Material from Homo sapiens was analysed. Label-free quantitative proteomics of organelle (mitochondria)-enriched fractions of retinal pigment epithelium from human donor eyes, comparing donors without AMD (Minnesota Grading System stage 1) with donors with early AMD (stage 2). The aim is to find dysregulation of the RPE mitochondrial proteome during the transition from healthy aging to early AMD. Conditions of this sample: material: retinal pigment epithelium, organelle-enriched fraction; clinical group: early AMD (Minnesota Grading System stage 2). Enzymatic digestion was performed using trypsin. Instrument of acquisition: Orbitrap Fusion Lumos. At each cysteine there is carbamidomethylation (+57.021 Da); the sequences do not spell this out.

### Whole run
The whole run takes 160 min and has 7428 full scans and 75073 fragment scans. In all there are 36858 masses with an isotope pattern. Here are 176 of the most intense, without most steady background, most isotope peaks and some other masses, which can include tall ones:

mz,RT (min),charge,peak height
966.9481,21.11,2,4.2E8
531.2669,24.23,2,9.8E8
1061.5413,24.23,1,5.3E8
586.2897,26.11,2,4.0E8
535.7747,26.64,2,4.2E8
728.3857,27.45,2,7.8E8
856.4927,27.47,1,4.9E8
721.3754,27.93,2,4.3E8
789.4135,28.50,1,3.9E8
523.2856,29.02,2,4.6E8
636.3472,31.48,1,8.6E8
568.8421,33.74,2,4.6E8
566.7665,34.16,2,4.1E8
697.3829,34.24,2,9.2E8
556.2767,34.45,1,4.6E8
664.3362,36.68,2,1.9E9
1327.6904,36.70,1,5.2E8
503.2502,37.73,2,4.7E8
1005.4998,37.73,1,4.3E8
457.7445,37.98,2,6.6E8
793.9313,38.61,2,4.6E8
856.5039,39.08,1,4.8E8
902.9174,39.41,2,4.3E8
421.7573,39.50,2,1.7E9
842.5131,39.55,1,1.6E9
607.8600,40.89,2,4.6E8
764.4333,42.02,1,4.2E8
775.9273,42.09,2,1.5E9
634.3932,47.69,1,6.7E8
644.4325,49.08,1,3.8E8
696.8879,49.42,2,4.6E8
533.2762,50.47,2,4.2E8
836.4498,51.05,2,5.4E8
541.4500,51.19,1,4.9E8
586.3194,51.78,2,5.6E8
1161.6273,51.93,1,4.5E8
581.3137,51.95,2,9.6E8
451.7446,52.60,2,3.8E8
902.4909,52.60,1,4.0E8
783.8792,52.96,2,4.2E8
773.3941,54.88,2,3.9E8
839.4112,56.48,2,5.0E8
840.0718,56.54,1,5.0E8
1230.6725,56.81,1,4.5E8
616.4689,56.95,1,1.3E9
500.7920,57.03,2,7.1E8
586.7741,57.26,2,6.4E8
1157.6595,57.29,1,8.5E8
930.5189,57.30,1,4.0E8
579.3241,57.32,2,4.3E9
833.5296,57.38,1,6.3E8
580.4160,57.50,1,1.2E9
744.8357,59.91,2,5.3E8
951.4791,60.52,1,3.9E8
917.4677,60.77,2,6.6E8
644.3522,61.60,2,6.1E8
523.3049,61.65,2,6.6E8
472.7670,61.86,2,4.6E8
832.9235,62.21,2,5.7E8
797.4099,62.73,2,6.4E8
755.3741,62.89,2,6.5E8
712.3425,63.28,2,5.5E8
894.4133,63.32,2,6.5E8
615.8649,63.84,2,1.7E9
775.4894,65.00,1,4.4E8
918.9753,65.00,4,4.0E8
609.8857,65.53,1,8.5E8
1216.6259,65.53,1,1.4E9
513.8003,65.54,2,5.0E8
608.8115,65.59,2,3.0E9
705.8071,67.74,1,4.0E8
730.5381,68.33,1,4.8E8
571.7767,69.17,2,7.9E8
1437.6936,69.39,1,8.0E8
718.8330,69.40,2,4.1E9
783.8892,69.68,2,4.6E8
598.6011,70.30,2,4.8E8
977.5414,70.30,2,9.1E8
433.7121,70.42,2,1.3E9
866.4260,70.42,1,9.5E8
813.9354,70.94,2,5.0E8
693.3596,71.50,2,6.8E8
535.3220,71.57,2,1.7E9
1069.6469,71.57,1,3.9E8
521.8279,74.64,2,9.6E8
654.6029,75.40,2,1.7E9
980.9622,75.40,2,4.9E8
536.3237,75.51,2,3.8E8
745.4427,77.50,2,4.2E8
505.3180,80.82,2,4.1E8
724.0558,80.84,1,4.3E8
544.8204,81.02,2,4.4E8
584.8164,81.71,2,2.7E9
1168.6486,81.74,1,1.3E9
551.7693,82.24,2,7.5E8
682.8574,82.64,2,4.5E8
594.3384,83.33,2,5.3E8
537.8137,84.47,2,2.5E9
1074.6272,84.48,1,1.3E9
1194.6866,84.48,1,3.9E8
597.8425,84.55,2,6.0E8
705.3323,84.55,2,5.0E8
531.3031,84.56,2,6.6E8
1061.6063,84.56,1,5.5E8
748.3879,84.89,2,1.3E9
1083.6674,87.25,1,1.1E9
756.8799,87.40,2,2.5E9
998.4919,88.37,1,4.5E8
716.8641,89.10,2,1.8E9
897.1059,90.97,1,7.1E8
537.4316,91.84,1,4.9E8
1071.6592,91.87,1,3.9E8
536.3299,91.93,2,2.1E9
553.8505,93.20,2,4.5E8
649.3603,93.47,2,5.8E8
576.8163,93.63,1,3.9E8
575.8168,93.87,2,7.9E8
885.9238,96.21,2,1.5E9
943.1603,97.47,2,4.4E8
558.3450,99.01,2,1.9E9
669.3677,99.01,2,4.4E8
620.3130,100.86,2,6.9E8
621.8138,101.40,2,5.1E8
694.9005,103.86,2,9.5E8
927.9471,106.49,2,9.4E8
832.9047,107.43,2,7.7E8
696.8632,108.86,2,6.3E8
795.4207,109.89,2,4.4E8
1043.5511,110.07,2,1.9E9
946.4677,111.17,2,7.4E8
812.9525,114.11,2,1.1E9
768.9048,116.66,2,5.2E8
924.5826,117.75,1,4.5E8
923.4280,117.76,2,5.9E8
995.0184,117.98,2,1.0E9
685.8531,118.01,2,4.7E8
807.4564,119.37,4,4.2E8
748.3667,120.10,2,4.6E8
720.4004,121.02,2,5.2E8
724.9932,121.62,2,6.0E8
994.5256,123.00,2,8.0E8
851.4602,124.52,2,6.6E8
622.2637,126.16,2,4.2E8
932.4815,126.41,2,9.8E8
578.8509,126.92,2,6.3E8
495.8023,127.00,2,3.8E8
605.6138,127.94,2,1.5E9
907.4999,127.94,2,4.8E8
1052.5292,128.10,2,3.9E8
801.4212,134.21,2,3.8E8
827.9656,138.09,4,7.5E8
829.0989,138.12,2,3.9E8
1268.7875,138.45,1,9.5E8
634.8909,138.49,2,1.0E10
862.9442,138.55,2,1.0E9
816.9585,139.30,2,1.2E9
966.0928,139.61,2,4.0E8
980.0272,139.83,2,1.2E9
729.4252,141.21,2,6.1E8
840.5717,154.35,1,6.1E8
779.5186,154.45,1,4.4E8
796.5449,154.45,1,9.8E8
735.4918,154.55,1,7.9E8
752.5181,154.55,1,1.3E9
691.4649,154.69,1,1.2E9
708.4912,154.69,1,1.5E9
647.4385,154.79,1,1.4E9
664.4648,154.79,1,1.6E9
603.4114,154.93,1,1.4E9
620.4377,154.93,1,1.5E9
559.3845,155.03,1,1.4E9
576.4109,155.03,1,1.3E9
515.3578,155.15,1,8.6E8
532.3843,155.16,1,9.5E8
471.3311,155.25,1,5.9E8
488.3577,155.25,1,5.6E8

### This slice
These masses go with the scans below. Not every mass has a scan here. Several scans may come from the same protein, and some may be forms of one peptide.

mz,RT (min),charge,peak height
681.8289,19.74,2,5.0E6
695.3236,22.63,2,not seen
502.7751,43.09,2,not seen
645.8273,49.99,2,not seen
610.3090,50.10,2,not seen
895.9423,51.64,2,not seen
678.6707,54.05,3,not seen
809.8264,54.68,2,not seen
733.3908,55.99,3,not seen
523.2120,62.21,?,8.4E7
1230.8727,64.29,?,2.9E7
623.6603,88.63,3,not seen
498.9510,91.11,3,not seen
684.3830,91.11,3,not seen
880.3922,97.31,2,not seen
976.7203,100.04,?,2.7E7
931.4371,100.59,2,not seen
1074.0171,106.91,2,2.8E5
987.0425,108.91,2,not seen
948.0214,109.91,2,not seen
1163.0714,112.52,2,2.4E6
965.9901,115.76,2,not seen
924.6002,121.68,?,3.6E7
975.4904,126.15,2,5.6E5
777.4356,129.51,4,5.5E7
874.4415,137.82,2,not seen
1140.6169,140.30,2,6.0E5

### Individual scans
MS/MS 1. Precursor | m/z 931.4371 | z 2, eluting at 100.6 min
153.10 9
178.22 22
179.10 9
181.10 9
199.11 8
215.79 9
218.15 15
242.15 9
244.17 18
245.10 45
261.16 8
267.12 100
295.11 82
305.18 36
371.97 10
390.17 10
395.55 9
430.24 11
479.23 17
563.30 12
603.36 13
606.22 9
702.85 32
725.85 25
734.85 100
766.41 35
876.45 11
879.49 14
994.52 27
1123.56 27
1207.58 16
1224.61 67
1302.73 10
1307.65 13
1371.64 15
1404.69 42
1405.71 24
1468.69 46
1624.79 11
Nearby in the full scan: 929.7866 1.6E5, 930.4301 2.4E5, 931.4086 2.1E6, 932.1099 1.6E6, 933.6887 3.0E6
Top candidate: MYVPM[Oxidation]TEDIYNAISAK
Probability: 0.99
Assignments:
  218.15 y2
  245.10 int PM[Oxidation]
  267.12 a2
  295.11 b2
  305.18 y3
  702.85 y13-CH4SO 2+
  725.85 y13-H2O 2+
  734.85 y13 2+
  766.41 y7
  879.49 y8
  994.52 y9
  1123.56 y10
  1207.58 y11-NH3
  1224.61 y11
  1307.65 y12-CH4SO
  1371.64 y12
  1468.69 y13

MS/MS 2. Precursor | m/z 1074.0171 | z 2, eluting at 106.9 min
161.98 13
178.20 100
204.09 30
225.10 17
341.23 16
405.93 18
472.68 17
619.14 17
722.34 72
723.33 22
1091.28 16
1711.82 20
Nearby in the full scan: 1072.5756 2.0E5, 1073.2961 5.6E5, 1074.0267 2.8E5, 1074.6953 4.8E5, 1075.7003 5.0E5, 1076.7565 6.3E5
Top candidate: HSTVLDIGECLTVPDEFSK
Probability: 0.60
Assignments:
  225.10 b2
  722.34 y6

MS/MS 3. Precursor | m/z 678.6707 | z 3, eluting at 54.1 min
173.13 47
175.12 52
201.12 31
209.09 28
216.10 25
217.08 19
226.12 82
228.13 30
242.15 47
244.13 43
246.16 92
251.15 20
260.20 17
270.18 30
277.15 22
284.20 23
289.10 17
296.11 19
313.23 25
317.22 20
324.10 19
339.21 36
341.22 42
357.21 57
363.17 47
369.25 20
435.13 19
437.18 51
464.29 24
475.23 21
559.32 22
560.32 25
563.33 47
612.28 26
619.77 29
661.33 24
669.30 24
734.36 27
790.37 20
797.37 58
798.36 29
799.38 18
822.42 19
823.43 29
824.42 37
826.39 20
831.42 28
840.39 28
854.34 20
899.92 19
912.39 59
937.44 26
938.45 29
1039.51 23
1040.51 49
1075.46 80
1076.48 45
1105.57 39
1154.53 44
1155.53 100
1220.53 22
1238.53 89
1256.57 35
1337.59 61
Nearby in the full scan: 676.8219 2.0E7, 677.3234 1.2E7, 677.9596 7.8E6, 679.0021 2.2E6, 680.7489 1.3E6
Top candidate: DKLVGAIVYYDGQHNDAR
Probability: 0.99
Assignments:
  175.12 y1
  226.12 b2-H2O
  228.13 int VGA
  242.15 int GAI
  244.13 b2
  246.16 y2
  270.18 int LVG
  284.20 int AIV
  339.21 b3-H2O
  341.22 int LVGA
  357.21 b3
  475.23 y4
  612.28 y5
  619.77 y10 2+
  669.30 y11 2+
  797.37 y7
  912.39 y8
  1075.46 y9
  1105.57 b10-NH3
  1220.53 y10-H2O
  1238.53 y10
  1337.59 y11

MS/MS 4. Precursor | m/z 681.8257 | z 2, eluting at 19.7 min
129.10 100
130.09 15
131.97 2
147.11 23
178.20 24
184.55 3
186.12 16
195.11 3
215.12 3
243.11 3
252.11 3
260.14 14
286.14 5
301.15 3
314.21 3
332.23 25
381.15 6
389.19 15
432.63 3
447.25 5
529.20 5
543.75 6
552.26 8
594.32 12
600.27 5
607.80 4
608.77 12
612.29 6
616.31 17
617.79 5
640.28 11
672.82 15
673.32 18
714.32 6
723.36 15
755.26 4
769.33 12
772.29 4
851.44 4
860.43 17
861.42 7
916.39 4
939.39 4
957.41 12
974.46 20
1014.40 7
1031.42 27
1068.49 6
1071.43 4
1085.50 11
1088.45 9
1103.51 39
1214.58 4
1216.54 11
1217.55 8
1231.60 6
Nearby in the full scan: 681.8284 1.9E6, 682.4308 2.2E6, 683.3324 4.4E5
Top candidate: MKENHEFDGKK
Probability: 0.99
Assignments:
  129.10 y1-H2O
  130.09 y1-NH3
  147.11 y1
  186.12 int GK
  243.11 b2-NH3
  252.11 int NH
  260.14 b2
  301.15 int DGK
  332.23 y3
  381.15 int ENH
  389.19 b3
  447.25 y4
  529.20 int HEFD
  543.75 y9-NH3 2+
  552.26 y9 2+
  594.32 y5
  607.80 y10-NH3 2+
  608.77 b10 2+
  612.29 a5
  616.31 y10 2+
  640.28 b5
  672.82 parent-H2O 2+
  673.32 parent-NH3 2+
  723.36 y6
  769.33 b6
  860.43 y7
  916.39 b7
  974.46 y8
  1014.40 b8-NH3
  1031.42 b8
  1071.43 b9-NH3
  1085.50 y9-H2O
  1088.45 b9
  1103.51 y9
  1214.58 y10-NH3
  1216.54 b10
  1231.60 y10

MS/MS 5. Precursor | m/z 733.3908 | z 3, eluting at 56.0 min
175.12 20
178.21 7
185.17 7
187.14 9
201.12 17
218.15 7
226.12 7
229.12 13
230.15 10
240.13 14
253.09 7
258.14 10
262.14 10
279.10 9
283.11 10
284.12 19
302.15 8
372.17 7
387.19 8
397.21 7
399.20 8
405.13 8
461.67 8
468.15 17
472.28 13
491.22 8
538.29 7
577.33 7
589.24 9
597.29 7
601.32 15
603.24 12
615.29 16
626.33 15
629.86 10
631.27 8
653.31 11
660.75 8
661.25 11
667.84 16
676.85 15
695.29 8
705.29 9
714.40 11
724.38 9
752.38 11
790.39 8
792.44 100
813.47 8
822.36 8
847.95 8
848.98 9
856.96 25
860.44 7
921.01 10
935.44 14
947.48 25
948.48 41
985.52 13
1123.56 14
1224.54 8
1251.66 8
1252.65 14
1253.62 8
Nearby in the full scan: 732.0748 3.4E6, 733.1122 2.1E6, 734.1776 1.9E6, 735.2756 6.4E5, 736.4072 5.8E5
Top candidate: VEEKEPEVTISSIRPISER
Probability: 0.90
Assignments:
  175.12 y1
  201.12 a2
  229.12 b2
  597.29 b5-H2O
  601.32 y5
  615.29 b5
  629.86 y11 2+
  792.44 y14 2+
  847.95 b15 2+
  856.96 y15 2+
  921.01 y16 2+
  985.52 y17 2+

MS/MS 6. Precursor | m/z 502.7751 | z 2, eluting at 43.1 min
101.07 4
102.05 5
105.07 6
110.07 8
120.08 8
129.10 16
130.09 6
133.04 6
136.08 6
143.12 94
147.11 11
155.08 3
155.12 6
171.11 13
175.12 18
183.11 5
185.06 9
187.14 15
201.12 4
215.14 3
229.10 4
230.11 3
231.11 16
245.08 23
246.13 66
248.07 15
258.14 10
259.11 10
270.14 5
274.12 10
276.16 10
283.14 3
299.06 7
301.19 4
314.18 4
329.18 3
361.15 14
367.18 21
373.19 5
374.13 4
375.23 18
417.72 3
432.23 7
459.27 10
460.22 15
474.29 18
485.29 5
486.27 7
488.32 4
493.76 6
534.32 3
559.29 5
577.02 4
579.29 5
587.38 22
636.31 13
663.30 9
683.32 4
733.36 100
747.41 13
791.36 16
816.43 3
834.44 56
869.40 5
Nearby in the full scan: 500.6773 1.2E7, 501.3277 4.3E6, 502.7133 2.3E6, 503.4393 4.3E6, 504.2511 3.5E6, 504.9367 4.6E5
Top candidate: GISCIVVEK
Probability: 0.99
Assignments:
  102.05 imm. E
  129.10 y1-H2O
  130.09 y1-NH3
  133.04 imm. C(cam)
  143.12 a2
  147.11 y1
  171.11 b2
  258.14 b3
  276.16 y2
  361.15 int ISC
  373.19 int CIV
  375.23 y3
  417.72 y7 2+
  460.22 int SCIV
  474.29 y4
  587.38 y5
  747.41 y6
  816.43 y7-H2O
  834.44 y7

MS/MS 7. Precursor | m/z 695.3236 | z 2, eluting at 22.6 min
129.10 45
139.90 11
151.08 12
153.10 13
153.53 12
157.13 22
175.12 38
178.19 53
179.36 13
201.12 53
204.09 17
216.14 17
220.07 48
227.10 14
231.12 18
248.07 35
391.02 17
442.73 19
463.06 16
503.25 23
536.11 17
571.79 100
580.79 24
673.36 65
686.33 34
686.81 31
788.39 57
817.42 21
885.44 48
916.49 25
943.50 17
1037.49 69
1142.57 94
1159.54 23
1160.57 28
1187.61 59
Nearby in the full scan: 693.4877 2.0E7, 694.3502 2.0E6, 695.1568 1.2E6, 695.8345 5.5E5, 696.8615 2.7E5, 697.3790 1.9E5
Top candidate: CSPEKDGLGSSPR
Probability: 0.99
Assignments:
  175.12 y1
  220.07 a2
  227.10 int PE
  248.07 b2
  503.25 y5
  571.79 y11 2+
  673.36 y7
  686.81 parent-NH3 2+
  788.39 y8
  916.49 y9
  1142.57 y11

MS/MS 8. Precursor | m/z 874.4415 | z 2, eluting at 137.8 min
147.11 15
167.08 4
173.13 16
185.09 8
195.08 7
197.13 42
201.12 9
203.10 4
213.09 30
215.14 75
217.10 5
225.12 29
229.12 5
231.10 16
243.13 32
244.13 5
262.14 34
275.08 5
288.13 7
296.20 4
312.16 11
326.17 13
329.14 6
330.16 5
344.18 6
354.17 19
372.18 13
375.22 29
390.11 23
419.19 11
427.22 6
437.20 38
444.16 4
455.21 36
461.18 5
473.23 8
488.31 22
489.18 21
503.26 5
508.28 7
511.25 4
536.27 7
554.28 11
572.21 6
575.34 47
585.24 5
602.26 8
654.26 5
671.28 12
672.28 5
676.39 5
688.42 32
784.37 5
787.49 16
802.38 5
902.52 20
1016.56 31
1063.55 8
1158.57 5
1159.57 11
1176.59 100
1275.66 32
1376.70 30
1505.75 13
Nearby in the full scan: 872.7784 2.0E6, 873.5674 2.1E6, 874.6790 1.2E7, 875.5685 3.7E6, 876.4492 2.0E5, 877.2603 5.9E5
Top candidate: ELETVCNDVLSLLDK
Probability: 0.99
Assignments:
  147.11 y1
  173.13 int TV-CO
  201.12 int TV
  203.10 int ET-CO
  213.09 int ET-H2O
  215.14 a2
  225.12 b2-H2O
  229.12 int LD
  231.10 int ET
  243.13 b2
  244.13 y2-H2O
  262.14 y2
  275.08 int CN
  312.16 int ETV-H2O
  329.14 int NDV
  330.16 int ETV
  344.18 a3
  354.17 b3-H2O
  372.18 b3
  375.22 y3
  390.11 int CND
  455.21 b4-H2O
  473.23 b4
  488.31 y4
  489.18 int VCND
  554.28 b5-H2O
  575.34 y5
  688.42 y6
  787.49 y7
  902.52 y8
  1016.56 y9
  1158.57 y10-H2O
  1159.57 y10-NH3
  1176.59 y10
  1275.66 y11
  1376.70 y12
  1505.75 y13

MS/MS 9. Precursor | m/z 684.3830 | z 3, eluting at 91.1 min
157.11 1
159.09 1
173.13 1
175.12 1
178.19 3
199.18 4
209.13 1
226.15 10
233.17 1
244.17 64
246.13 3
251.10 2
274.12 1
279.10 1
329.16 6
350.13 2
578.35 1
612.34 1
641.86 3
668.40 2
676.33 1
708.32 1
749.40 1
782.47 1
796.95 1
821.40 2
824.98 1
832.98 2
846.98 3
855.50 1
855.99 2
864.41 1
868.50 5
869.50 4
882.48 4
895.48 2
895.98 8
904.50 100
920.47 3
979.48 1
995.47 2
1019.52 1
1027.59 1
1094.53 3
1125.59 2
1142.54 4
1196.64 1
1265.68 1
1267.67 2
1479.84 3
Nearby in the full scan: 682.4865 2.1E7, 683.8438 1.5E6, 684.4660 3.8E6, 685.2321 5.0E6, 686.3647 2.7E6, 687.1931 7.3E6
Top candidate: RGDVLAAWSGIRPLVTDPK
Probability: 0.90
Assignments:
  159.09 imm. W
  226.15 y2-H2O
  244.17 y2
  329.16 b3
  612.34 b6
  641.86 b12 2+
  846.98 b16 2+
  895.48 b17-H2O 2+
  895.98 b17-NH3 2+
  904.50 b17 2+
  1265.68 b12-NH3

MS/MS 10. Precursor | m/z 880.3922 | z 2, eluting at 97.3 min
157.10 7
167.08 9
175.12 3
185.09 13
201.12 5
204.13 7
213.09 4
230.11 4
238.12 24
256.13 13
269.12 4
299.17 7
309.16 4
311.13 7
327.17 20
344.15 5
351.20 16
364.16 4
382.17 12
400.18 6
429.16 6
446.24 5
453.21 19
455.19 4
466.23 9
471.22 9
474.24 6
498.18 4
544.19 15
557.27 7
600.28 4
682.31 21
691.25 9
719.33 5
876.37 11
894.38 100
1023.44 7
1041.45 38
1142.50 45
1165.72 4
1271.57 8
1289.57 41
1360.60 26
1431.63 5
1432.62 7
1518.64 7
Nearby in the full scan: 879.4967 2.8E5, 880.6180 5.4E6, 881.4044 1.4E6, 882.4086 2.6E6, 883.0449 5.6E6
Top candidate: GSPSAAFTFPDTDDFGK
Probability: 0.99
Assignments:
  157.10 int SP-CO
  167.08 int SP-H2O
  185.09 int SP
  204.13 y2
  213.09 int PD
  230.11 int SAA
  238.12 int PSA-H2O
  256.13 int PSA
  311.13 b4-H2O
  327.17 int PSAA
  351.20 y3
  382.17 b5-H2O
  400.18 b5
  429.16 int PDTD
  453.21 b6-H2O
  466.23 y4
  471.22 b6
  474.24 int PSAAF
  544.19 int PDTDD
  600.28 b7-H2O
  682.31 y6
  691.25 int PDTDDF
  719.33 b8
  876.37 y8-H2O
  894.38 y8
  1023.44 y9-H2O
  1041.45 y9
  1142.50 y10
  1271.57 y11-H2O
  1289.57 y11
  1360.60 y12
  1431.63 y13
  1432.62 y13 13C

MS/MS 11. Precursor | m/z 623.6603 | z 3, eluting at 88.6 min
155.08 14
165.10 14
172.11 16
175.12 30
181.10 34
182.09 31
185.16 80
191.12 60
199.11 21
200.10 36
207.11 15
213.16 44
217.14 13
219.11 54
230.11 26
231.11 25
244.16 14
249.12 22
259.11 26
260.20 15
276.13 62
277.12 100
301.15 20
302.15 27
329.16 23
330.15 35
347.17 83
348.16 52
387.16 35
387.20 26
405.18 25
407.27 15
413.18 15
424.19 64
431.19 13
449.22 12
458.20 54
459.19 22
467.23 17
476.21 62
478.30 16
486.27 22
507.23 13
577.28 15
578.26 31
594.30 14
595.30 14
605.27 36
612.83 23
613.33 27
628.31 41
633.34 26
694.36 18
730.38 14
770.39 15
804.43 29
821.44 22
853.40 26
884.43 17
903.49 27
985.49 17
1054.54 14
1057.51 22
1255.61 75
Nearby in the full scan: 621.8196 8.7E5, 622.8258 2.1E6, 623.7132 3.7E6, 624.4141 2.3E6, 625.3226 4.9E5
Top candidate: GAMITHQNIVSN[Ammonia-loss]AAAFLK
Probability: 0.35
Assignments:
  260.20 y2
  407.27 y3
  478.30 y4
  804.43 y8
  853.40 b8
  903.49 y9

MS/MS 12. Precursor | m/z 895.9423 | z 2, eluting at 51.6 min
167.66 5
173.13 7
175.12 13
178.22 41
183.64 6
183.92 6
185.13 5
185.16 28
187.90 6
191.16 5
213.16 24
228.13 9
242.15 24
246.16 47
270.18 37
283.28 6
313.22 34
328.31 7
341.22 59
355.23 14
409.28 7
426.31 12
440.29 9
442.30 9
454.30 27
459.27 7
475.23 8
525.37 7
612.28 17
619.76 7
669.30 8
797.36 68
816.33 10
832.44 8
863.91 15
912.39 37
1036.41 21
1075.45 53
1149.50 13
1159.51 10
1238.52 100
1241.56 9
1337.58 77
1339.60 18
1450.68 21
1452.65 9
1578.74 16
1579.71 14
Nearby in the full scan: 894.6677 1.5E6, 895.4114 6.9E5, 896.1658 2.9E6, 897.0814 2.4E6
Against scan 3, the neutral mass is about 243.12 Da lighter. Recurring here: scan 3's y5, y7, y8, y9, y10, y10 2+, y11 and y11 2+.
Top candidate: LVGAIVYYDGQHNDAR
Probability: 0.99
Assignments:
  175.12 y1
  185.13 int AI
  185.16 a2
  213.16 b2
  228.13 int VGA
  242.15 int GAI
  246.16 y2
  270.18 b3
  313.22 a4
  341.22 b4
  426.31 a5
  454.30 b5
  475.23 y4
  612.28 y5
  619.76 y10 2+
  669.30 y11 2+
  797.36 y7
  912.39 y8
  1075.45 y9
  1238.52 y10
  1337.58 y11
  1450.68 y12

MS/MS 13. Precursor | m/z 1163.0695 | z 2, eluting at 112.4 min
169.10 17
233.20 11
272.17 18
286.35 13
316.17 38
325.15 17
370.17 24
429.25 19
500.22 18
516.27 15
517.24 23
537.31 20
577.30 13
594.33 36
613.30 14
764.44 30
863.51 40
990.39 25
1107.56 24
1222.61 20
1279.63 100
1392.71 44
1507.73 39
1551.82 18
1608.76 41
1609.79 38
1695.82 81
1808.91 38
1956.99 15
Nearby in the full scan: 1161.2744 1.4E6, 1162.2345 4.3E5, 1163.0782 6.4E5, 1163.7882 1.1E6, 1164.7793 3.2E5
Top candidate: NSPAFLSTDLGDEDVGLGPPAPR
Probability: 0.99
Assignments:
  169.10 int PA
  272.17 y2
  316.17 int PAF
  370.17 b4
  429.25 int PAFL
  500.22 b5-NH3
  517.24 b5
  537.31 y5
  577.30 y6-NH3
  594.33 y6
  613.30 b6-NH3
  764.44 y8
  863.51 y9
  1107.56 y11
  1222.61 y12
  1279.63 y13
  1392.71 y14
  1507.73 y15
  1608.76 y16
  1695.82 y17
  1808.91 y18

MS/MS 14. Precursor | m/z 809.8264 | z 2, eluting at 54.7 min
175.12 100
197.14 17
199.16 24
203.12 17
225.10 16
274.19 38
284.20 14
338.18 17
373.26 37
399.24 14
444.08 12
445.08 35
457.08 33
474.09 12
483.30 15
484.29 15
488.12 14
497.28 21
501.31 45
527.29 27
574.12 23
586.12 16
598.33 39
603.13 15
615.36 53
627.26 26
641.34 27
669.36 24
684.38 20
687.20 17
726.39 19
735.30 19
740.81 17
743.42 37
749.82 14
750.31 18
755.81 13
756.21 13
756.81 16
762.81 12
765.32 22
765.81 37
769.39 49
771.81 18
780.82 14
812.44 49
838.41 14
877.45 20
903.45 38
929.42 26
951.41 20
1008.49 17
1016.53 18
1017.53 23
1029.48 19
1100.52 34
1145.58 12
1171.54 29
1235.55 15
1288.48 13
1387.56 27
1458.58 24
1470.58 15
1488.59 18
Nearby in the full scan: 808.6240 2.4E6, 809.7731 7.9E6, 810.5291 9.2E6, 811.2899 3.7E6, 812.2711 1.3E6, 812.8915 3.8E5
Top candidate: GSFEELCQNQVVR with an iron(III) ion in place of three protons (+52.911 Da) (unlocalised)
Probability: 0.90
Assignments:
  175.12 y1
  274.19 y2
  373.26 y3
  474.09 b4
  483.30 y4-H2O
  484.29 y4-NH3
  501.31 y4
  598.33 y5-NH3
  603.13 b5
  615.36 y5
  726.39 y6-NH3
  743.42 y6
  903.45 y7
  1016.53 y8
  1145.58 y9

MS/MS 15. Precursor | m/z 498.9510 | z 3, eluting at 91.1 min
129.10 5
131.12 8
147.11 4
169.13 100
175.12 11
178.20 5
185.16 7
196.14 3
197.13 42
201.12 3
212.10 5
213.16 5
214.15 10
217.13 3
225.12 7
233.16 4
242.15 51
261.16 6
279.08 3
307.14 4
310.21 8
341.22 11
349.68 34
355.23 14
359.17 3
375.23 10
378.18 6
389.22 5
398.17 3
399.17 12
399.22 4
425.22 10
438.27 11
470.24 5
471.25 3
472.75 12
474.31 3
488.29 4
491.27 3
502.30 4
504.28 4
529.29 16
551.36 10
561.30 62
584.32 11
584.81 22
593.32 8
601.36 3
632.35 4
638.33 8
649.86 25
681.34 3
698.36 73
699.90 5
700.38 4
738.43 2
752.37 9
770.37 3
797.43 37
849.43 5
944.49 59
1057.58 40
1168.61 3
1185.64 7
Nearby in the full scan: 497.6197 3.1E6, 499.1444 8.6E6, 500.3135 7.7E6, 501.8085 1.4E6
Top candidate: PVLQIFVHGESLR
Probability: 0.99
Assignments:
  169.13 a2
  175.12 y1
  185.16 int VL-CO
  197.13 b2
  201.12 int SL
  213.16 int VL
  214.15 int LQ-CO
  233.16 int IF-CO
  242.15 int LQ
  261.16 int IF
  310.21 b3
  341.22 int VLQ
  349.68 y6 2+
  355.23 int LQI
  375.23 y3
  389.22 int QIF
  399.22 y7 2+
  438.27 b4
  472.75 y8 2+
  488.29 int QIFV
  502.30 int LQIF
  504.28 y4
  529.29 y9 2+
  551.36 b5
  561.30 y5
  584.32 y10-H2O 2+
  584.81 y10-NH3 2+
  593.32 y10 2+
  649.86 y11 2+
  681.34 y6-NH3
  698.36 y6
  797.43 y7
  944.49 y8
  1057.58 y9
  1168.61 y10-NH3
  1185.64 y10

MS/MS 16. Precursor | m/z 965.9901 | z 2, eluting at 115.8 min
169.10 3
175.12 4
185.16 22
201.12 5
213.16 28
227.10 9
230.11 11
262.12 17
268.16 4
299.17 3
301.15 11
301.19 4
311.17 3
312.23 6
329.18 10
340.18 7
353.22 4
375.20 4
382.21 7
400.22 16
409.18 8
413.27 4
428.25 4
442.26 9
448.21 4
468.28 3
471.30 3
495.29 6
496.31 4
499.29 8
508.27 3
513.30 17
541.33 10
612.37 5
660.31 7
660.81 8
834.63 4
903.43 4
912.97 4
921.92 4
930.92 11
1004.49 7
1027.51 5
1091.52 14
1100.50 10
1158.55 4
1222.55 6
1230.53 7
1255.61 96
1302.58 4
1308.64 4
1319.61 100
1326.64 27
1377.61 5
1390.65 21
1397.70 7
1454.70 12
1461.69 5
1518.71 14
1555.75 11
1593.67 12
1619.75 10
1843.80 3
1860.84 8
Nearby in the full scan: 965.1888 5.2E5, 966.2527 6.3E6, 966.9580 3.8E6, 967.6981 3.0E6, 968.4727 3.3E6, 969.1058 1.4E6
Top candidate: VIVTGAAPMSTSVM[Oxidation]TFFR
Probability: 0.99
Assignments:
  175.12 y1
  185.16 a2
  213.16 b2
  230.11 int TGA
  301.15 int TGAA
  312.23 b3
  329.18 int VTGA
  413.27 b4
  541.33 b6
  612.37 b7
  660.31 y11 2+
  660.81 y11 2+ 13C
  903.43 y7
  1004.49 y8
  1027.51 y9-CH4SO
  1091.52 y9
  1158.55 y10-CH4SO
  1222.55 y10
  1255.61 y11-CH4SO
  1302.58 y11-NH3
  1319.61 y11
  1326.64 y12-CH4SO
  1390.65 y12
  1454.70 y14-CH4SO
  1461.69 y13
  1518.71 y14
  1555.75 y15-CH4SO
  1619.75 y15

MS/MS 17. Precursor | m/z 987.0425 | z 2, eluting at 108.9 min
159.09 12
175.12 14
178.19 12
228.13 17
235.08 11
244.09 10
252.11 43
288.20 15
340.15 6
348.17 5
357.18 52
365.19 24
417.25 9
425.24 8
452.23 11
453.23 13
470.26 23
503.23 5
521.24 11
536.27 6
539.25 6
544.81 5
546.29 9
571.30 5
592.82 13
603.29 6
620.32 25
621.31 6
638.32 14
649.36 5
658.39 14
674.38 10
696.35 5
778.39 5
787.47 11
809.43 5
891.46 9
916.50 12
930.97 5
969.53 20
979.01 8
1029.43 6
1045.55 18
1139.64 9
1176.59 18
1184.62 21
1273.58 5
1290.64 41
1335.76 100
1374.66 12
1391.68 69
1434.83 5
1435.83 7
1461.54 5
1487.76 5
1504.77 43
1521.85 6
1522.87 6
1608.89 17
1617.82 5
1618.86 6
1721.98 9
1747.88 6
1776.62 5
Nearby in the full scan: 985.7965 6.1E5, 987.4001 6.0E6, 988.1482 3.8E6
Top candidate: NHLSSVPVGLPVDLQELR
Probability: 0.99
Assignments:
  175.12 y1
  235.08 b2-NH3
  252.11 b2
  288.20 y2
  348.17 b3-NH3
  357.18 int DLQ
  365.19 b3
  417.25 y3
  425.24 int LPVD
  452.23 b4
  521.24 b5-H2O
  539.25 b5
  620.32 b6-H2O
  638.32 b6
  658.39 y5
  969.53 y8
  1139.64 y10
  1335.76 y12
  1434.83 y13
  1435.83 y13 13C
  1521.85 y14
  1608.89 y15
  1721.98 y16

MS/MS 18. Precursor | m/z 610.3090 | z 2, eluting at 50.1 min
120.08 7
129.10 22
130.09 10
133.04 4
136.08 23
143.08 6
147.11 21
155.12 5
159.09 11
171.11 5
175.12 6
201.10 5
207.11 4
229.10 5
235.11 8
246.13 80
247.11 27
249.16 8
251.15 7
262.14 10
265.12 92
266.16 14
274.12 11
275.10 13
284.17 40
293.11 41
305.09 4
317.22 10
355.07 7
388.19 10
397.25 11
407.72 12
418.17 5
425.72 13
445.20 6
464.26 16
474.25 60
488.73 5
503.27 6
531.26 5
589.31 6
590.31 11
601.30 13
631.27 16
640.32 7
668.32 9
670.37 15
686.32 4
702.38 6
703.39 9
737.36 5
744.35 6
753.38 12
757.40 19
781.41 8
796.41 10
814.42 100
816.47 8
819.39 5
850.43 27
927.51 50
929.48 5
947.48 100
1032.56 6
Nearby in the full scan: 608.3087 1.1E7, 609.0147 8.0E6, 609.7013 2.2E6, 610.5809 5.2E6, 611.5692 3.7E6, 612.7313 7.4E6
Top candidate: EYLGSCLLHK
Probability: 0.99
Assignments:
  129.10 y1-H2O
  130.09 y1-NH3
  133.04 imm. C(cam)
  136.08 imm. Y
  147.11 y1
  171.11 int LG
  246.13 int CL-CO
  251.15 int LH
  265.12 a2
  266.16 y2-H2O
  274.12 int CL
  275.10 b2-H2O
  284.17 y2
  293.11 b2
  305.09 int GSC
  388.19 b3-H2O
  397.25 y3
  407.72 y7 2+
  418.17 int LGSC
  445.20 b4-H2O
  464.26 y8 2+
  601.30 parent-H2O 2+
  670.37 y5
  757.40 y6
  796.41 y7-H2O
  814.42 y7
  927.51 y8

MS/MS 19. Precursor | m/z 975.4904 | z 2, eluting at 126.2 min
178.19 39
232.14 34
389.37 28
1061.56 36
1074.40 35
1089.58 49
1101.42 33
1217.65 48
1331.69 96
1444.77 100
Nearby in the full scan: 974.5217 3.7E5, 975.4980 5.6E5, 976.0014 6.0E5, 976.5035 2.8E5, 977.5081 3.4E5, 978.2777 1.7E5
Top candidate: GSMMVLNQLSNLETTVGR
Probability: 0.90
Assignments:
  232.14 y2
  1089.58 y10
  1217.65 y11
  1331.69 y12
  1444.77 y13

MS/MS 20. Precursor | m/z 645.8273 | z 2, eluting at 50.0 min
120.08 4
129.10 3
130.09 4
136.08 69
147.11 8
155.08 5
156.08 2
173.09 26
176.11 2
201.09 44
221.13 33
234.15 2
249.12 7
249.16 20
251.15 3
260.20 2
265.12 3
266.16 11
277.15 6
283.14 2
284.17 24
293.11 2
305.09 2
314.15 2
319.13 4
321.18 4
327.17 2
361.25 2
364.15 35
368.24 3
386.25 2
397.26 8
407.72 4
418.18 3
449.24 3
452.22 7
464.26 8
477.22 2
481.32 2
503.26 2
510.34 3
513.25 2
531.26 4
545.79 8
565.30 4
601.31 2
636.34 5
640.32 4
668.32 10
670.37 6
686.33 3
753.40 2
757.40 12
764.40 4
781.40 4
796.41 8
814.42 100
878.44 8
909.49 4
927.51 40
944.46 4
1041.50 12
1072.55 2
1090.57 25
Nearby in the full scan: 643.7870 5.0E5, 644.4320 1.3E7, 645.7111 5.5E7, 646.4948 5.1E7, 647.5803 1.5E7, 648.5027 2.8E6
Compared with scan 18, this peptide measures about 71.04 Da heavier. Shared peaks include scan 18's y2, y3, y5, y6, y7, y7 2+, y8 and y8 2+. Moved by the same mass: scan 18's b2 to 364.15 (b3 here).
Top candidate: AEYLGSCLLHK
Probability: 0.99
Assignments:
  129.10 y1-H2O
  130.09 y1-NH3
  136.08 imm. Y
  147.11 y1
  173.09 a2
  201.09 b2
  249.16 int YL-CO
  251.15 int LH
  265.12 int EY-CO
  266.16 y2-H2O
  277.15 int YL
  284.17 y2
  293.11 int EY
  305.09 int GSC
  364.15 b3
  397.26 y3
  407.72 y7 2+
  418.18 int LGSC
  464.26 y8 2+
  510.34 y4
  545.79 y9 2+
  601.31 y10-H2O 2+
  670.37 y5
  757.40 y6
  796.41 y7-H2O
  814.42 y7
  909.49 y8-H2O
  927.51 y8
  1072.55 y9-H2O
  1090.57 y9
Probably mixed in: TFYNQAIMSSK, 2+, precursor 645.31. Ions: y2 234.15, b2 249.12, y3 321.18, y4 452.22, y5 565.30, y6 636.34, y7 764.40, y8 878.44, y9 1041.50

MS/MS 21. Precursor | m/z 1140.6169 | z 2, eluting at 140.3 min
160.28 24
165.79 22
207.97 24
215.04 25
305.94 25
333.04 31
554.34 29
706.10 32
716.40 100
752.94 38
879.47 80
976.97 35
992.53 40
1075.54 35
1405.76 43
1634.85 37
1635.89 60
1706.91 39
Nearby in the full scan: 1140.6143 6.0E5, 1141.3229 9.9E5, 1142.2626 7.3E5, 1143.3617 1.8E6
Top candidate: FVAGSLAGATAQTIIYPMEVLK
Probability: 0.60
Assignments:
  716.40 y6
  879.47 y7
  1405.76 y12
  1634.85 y15

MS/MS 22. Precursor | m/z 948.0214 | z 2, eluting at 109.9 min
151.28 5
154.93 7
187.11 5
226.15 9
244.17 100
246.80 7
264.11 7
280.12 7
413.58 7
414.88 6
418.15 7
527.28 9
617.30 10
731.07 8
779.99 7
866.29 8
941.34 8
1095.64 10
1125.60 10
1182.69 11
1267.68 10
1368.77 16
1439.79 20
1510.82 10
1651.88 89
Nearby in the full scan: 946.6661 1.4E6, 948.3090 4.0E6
Top candidate: GDVLAAWSGIRPLVTDPK
Probability: 0.90
Assignments:
  226.15 y2-H2O
  244.17 y2
  527.28 b6
  1095.64 y10
  1182.69 y11
  1368.77 y12
  1439.79 y13
  1510.82 y14
  1651.88 b16

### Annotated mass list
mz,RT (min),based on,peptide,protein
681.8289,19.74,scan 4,MKENHEFDGKK,SLC27A2
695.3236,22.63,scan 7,CSPEKDGLGSSPR,SLC7A2
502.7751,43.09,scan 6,GISCIVVEK,ACAD8
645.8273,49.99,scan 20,AEYLGSCLLHK,ACSL5
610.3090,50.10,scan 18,EYLGSCLLHK,ACSL5
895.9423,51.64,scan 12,LVGAIVYYDGQHNDAR,GPD2
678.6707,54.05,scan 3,DKLVGAIVYYDGQHNDAR,GPD2
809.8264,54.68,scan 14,"GSFEELCQNQVVR plus an iron(III) ion in place of three protons (+52.911 Da), site not determined",ACSL5
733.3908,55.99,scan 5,VEEKEPEVTISSIRPISER,ARFGAP2
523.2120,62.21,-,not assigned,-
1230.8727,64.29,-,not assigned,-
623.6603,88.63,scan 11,GAMITHQNIVSN[Ammonia-loss]AAAFLK (only a guess),"ACSL5, if the peptide is right"
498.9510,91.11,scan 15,PVLQIFVHGESLR,ACSL5
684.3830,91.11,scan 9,RGDVLAAWSGIRPLVTDPK,GPD2
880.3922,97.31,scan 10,GSPSAAFTFPDTDDFGK,TTC7A
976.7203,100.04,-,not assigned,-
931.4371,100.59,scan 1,MYVPM[Oxidation]TEDIYNAISAK,SLC27A2
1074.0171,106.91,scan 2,HSTVLDIGECLTVPDEFSK (uncertain),"SLC25A23, if the peptide is right"
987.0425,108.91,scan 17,NHLSSVPVGLPVDLQELR,FLRT2
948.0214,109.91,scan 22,GDVLAAWSGIRPLVTDPK,GPD2
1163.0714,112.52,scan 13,NSPAFLSTDLGDEDVGLGPPAPR,SHANK2
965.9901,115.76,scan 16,VIVTGAAPMSTSVM[Oxidation]TFFR,ACSL5
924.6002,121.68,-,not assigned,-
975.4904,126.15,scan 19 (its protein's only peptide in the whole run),GSMMVLNQLSNLETTVGR,CACHD1 (rests on one peptide)
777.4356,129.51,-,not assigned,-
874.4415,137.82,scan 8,ELETVCNDVLSLLDK,YWHAH
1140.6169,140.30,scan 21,FVAGSLAGATAQTIIYPMEVLK (uncertain),"SLC25A23, if the peptide is right"

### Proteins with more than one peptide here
- Scans 1 and 4: 2 peptides of Long-chain fatty acid transport protein 2 (SLC27A2, O14975). These scans cover residues 531-541 and 601-616 of its 620 residues.
- Scans 3, 9, 12 and 22: 4 peptides of Glycerol-3-phosphate dehydrogenase, mitochondrial (GPD2, P43304). These scans cover residues 210-227 and 391-409 of its 727 residues.
- Scans 14, 15, 16, 18 and 20: 5 peptides of Long-chain-fatty-acid--CoA ligase 5 (ACSL5, Q9ULC5). These scans cover residues 115-125, 415-432, 567-579 and 604-616 of its 683 residues. Scan 11 may belong here too.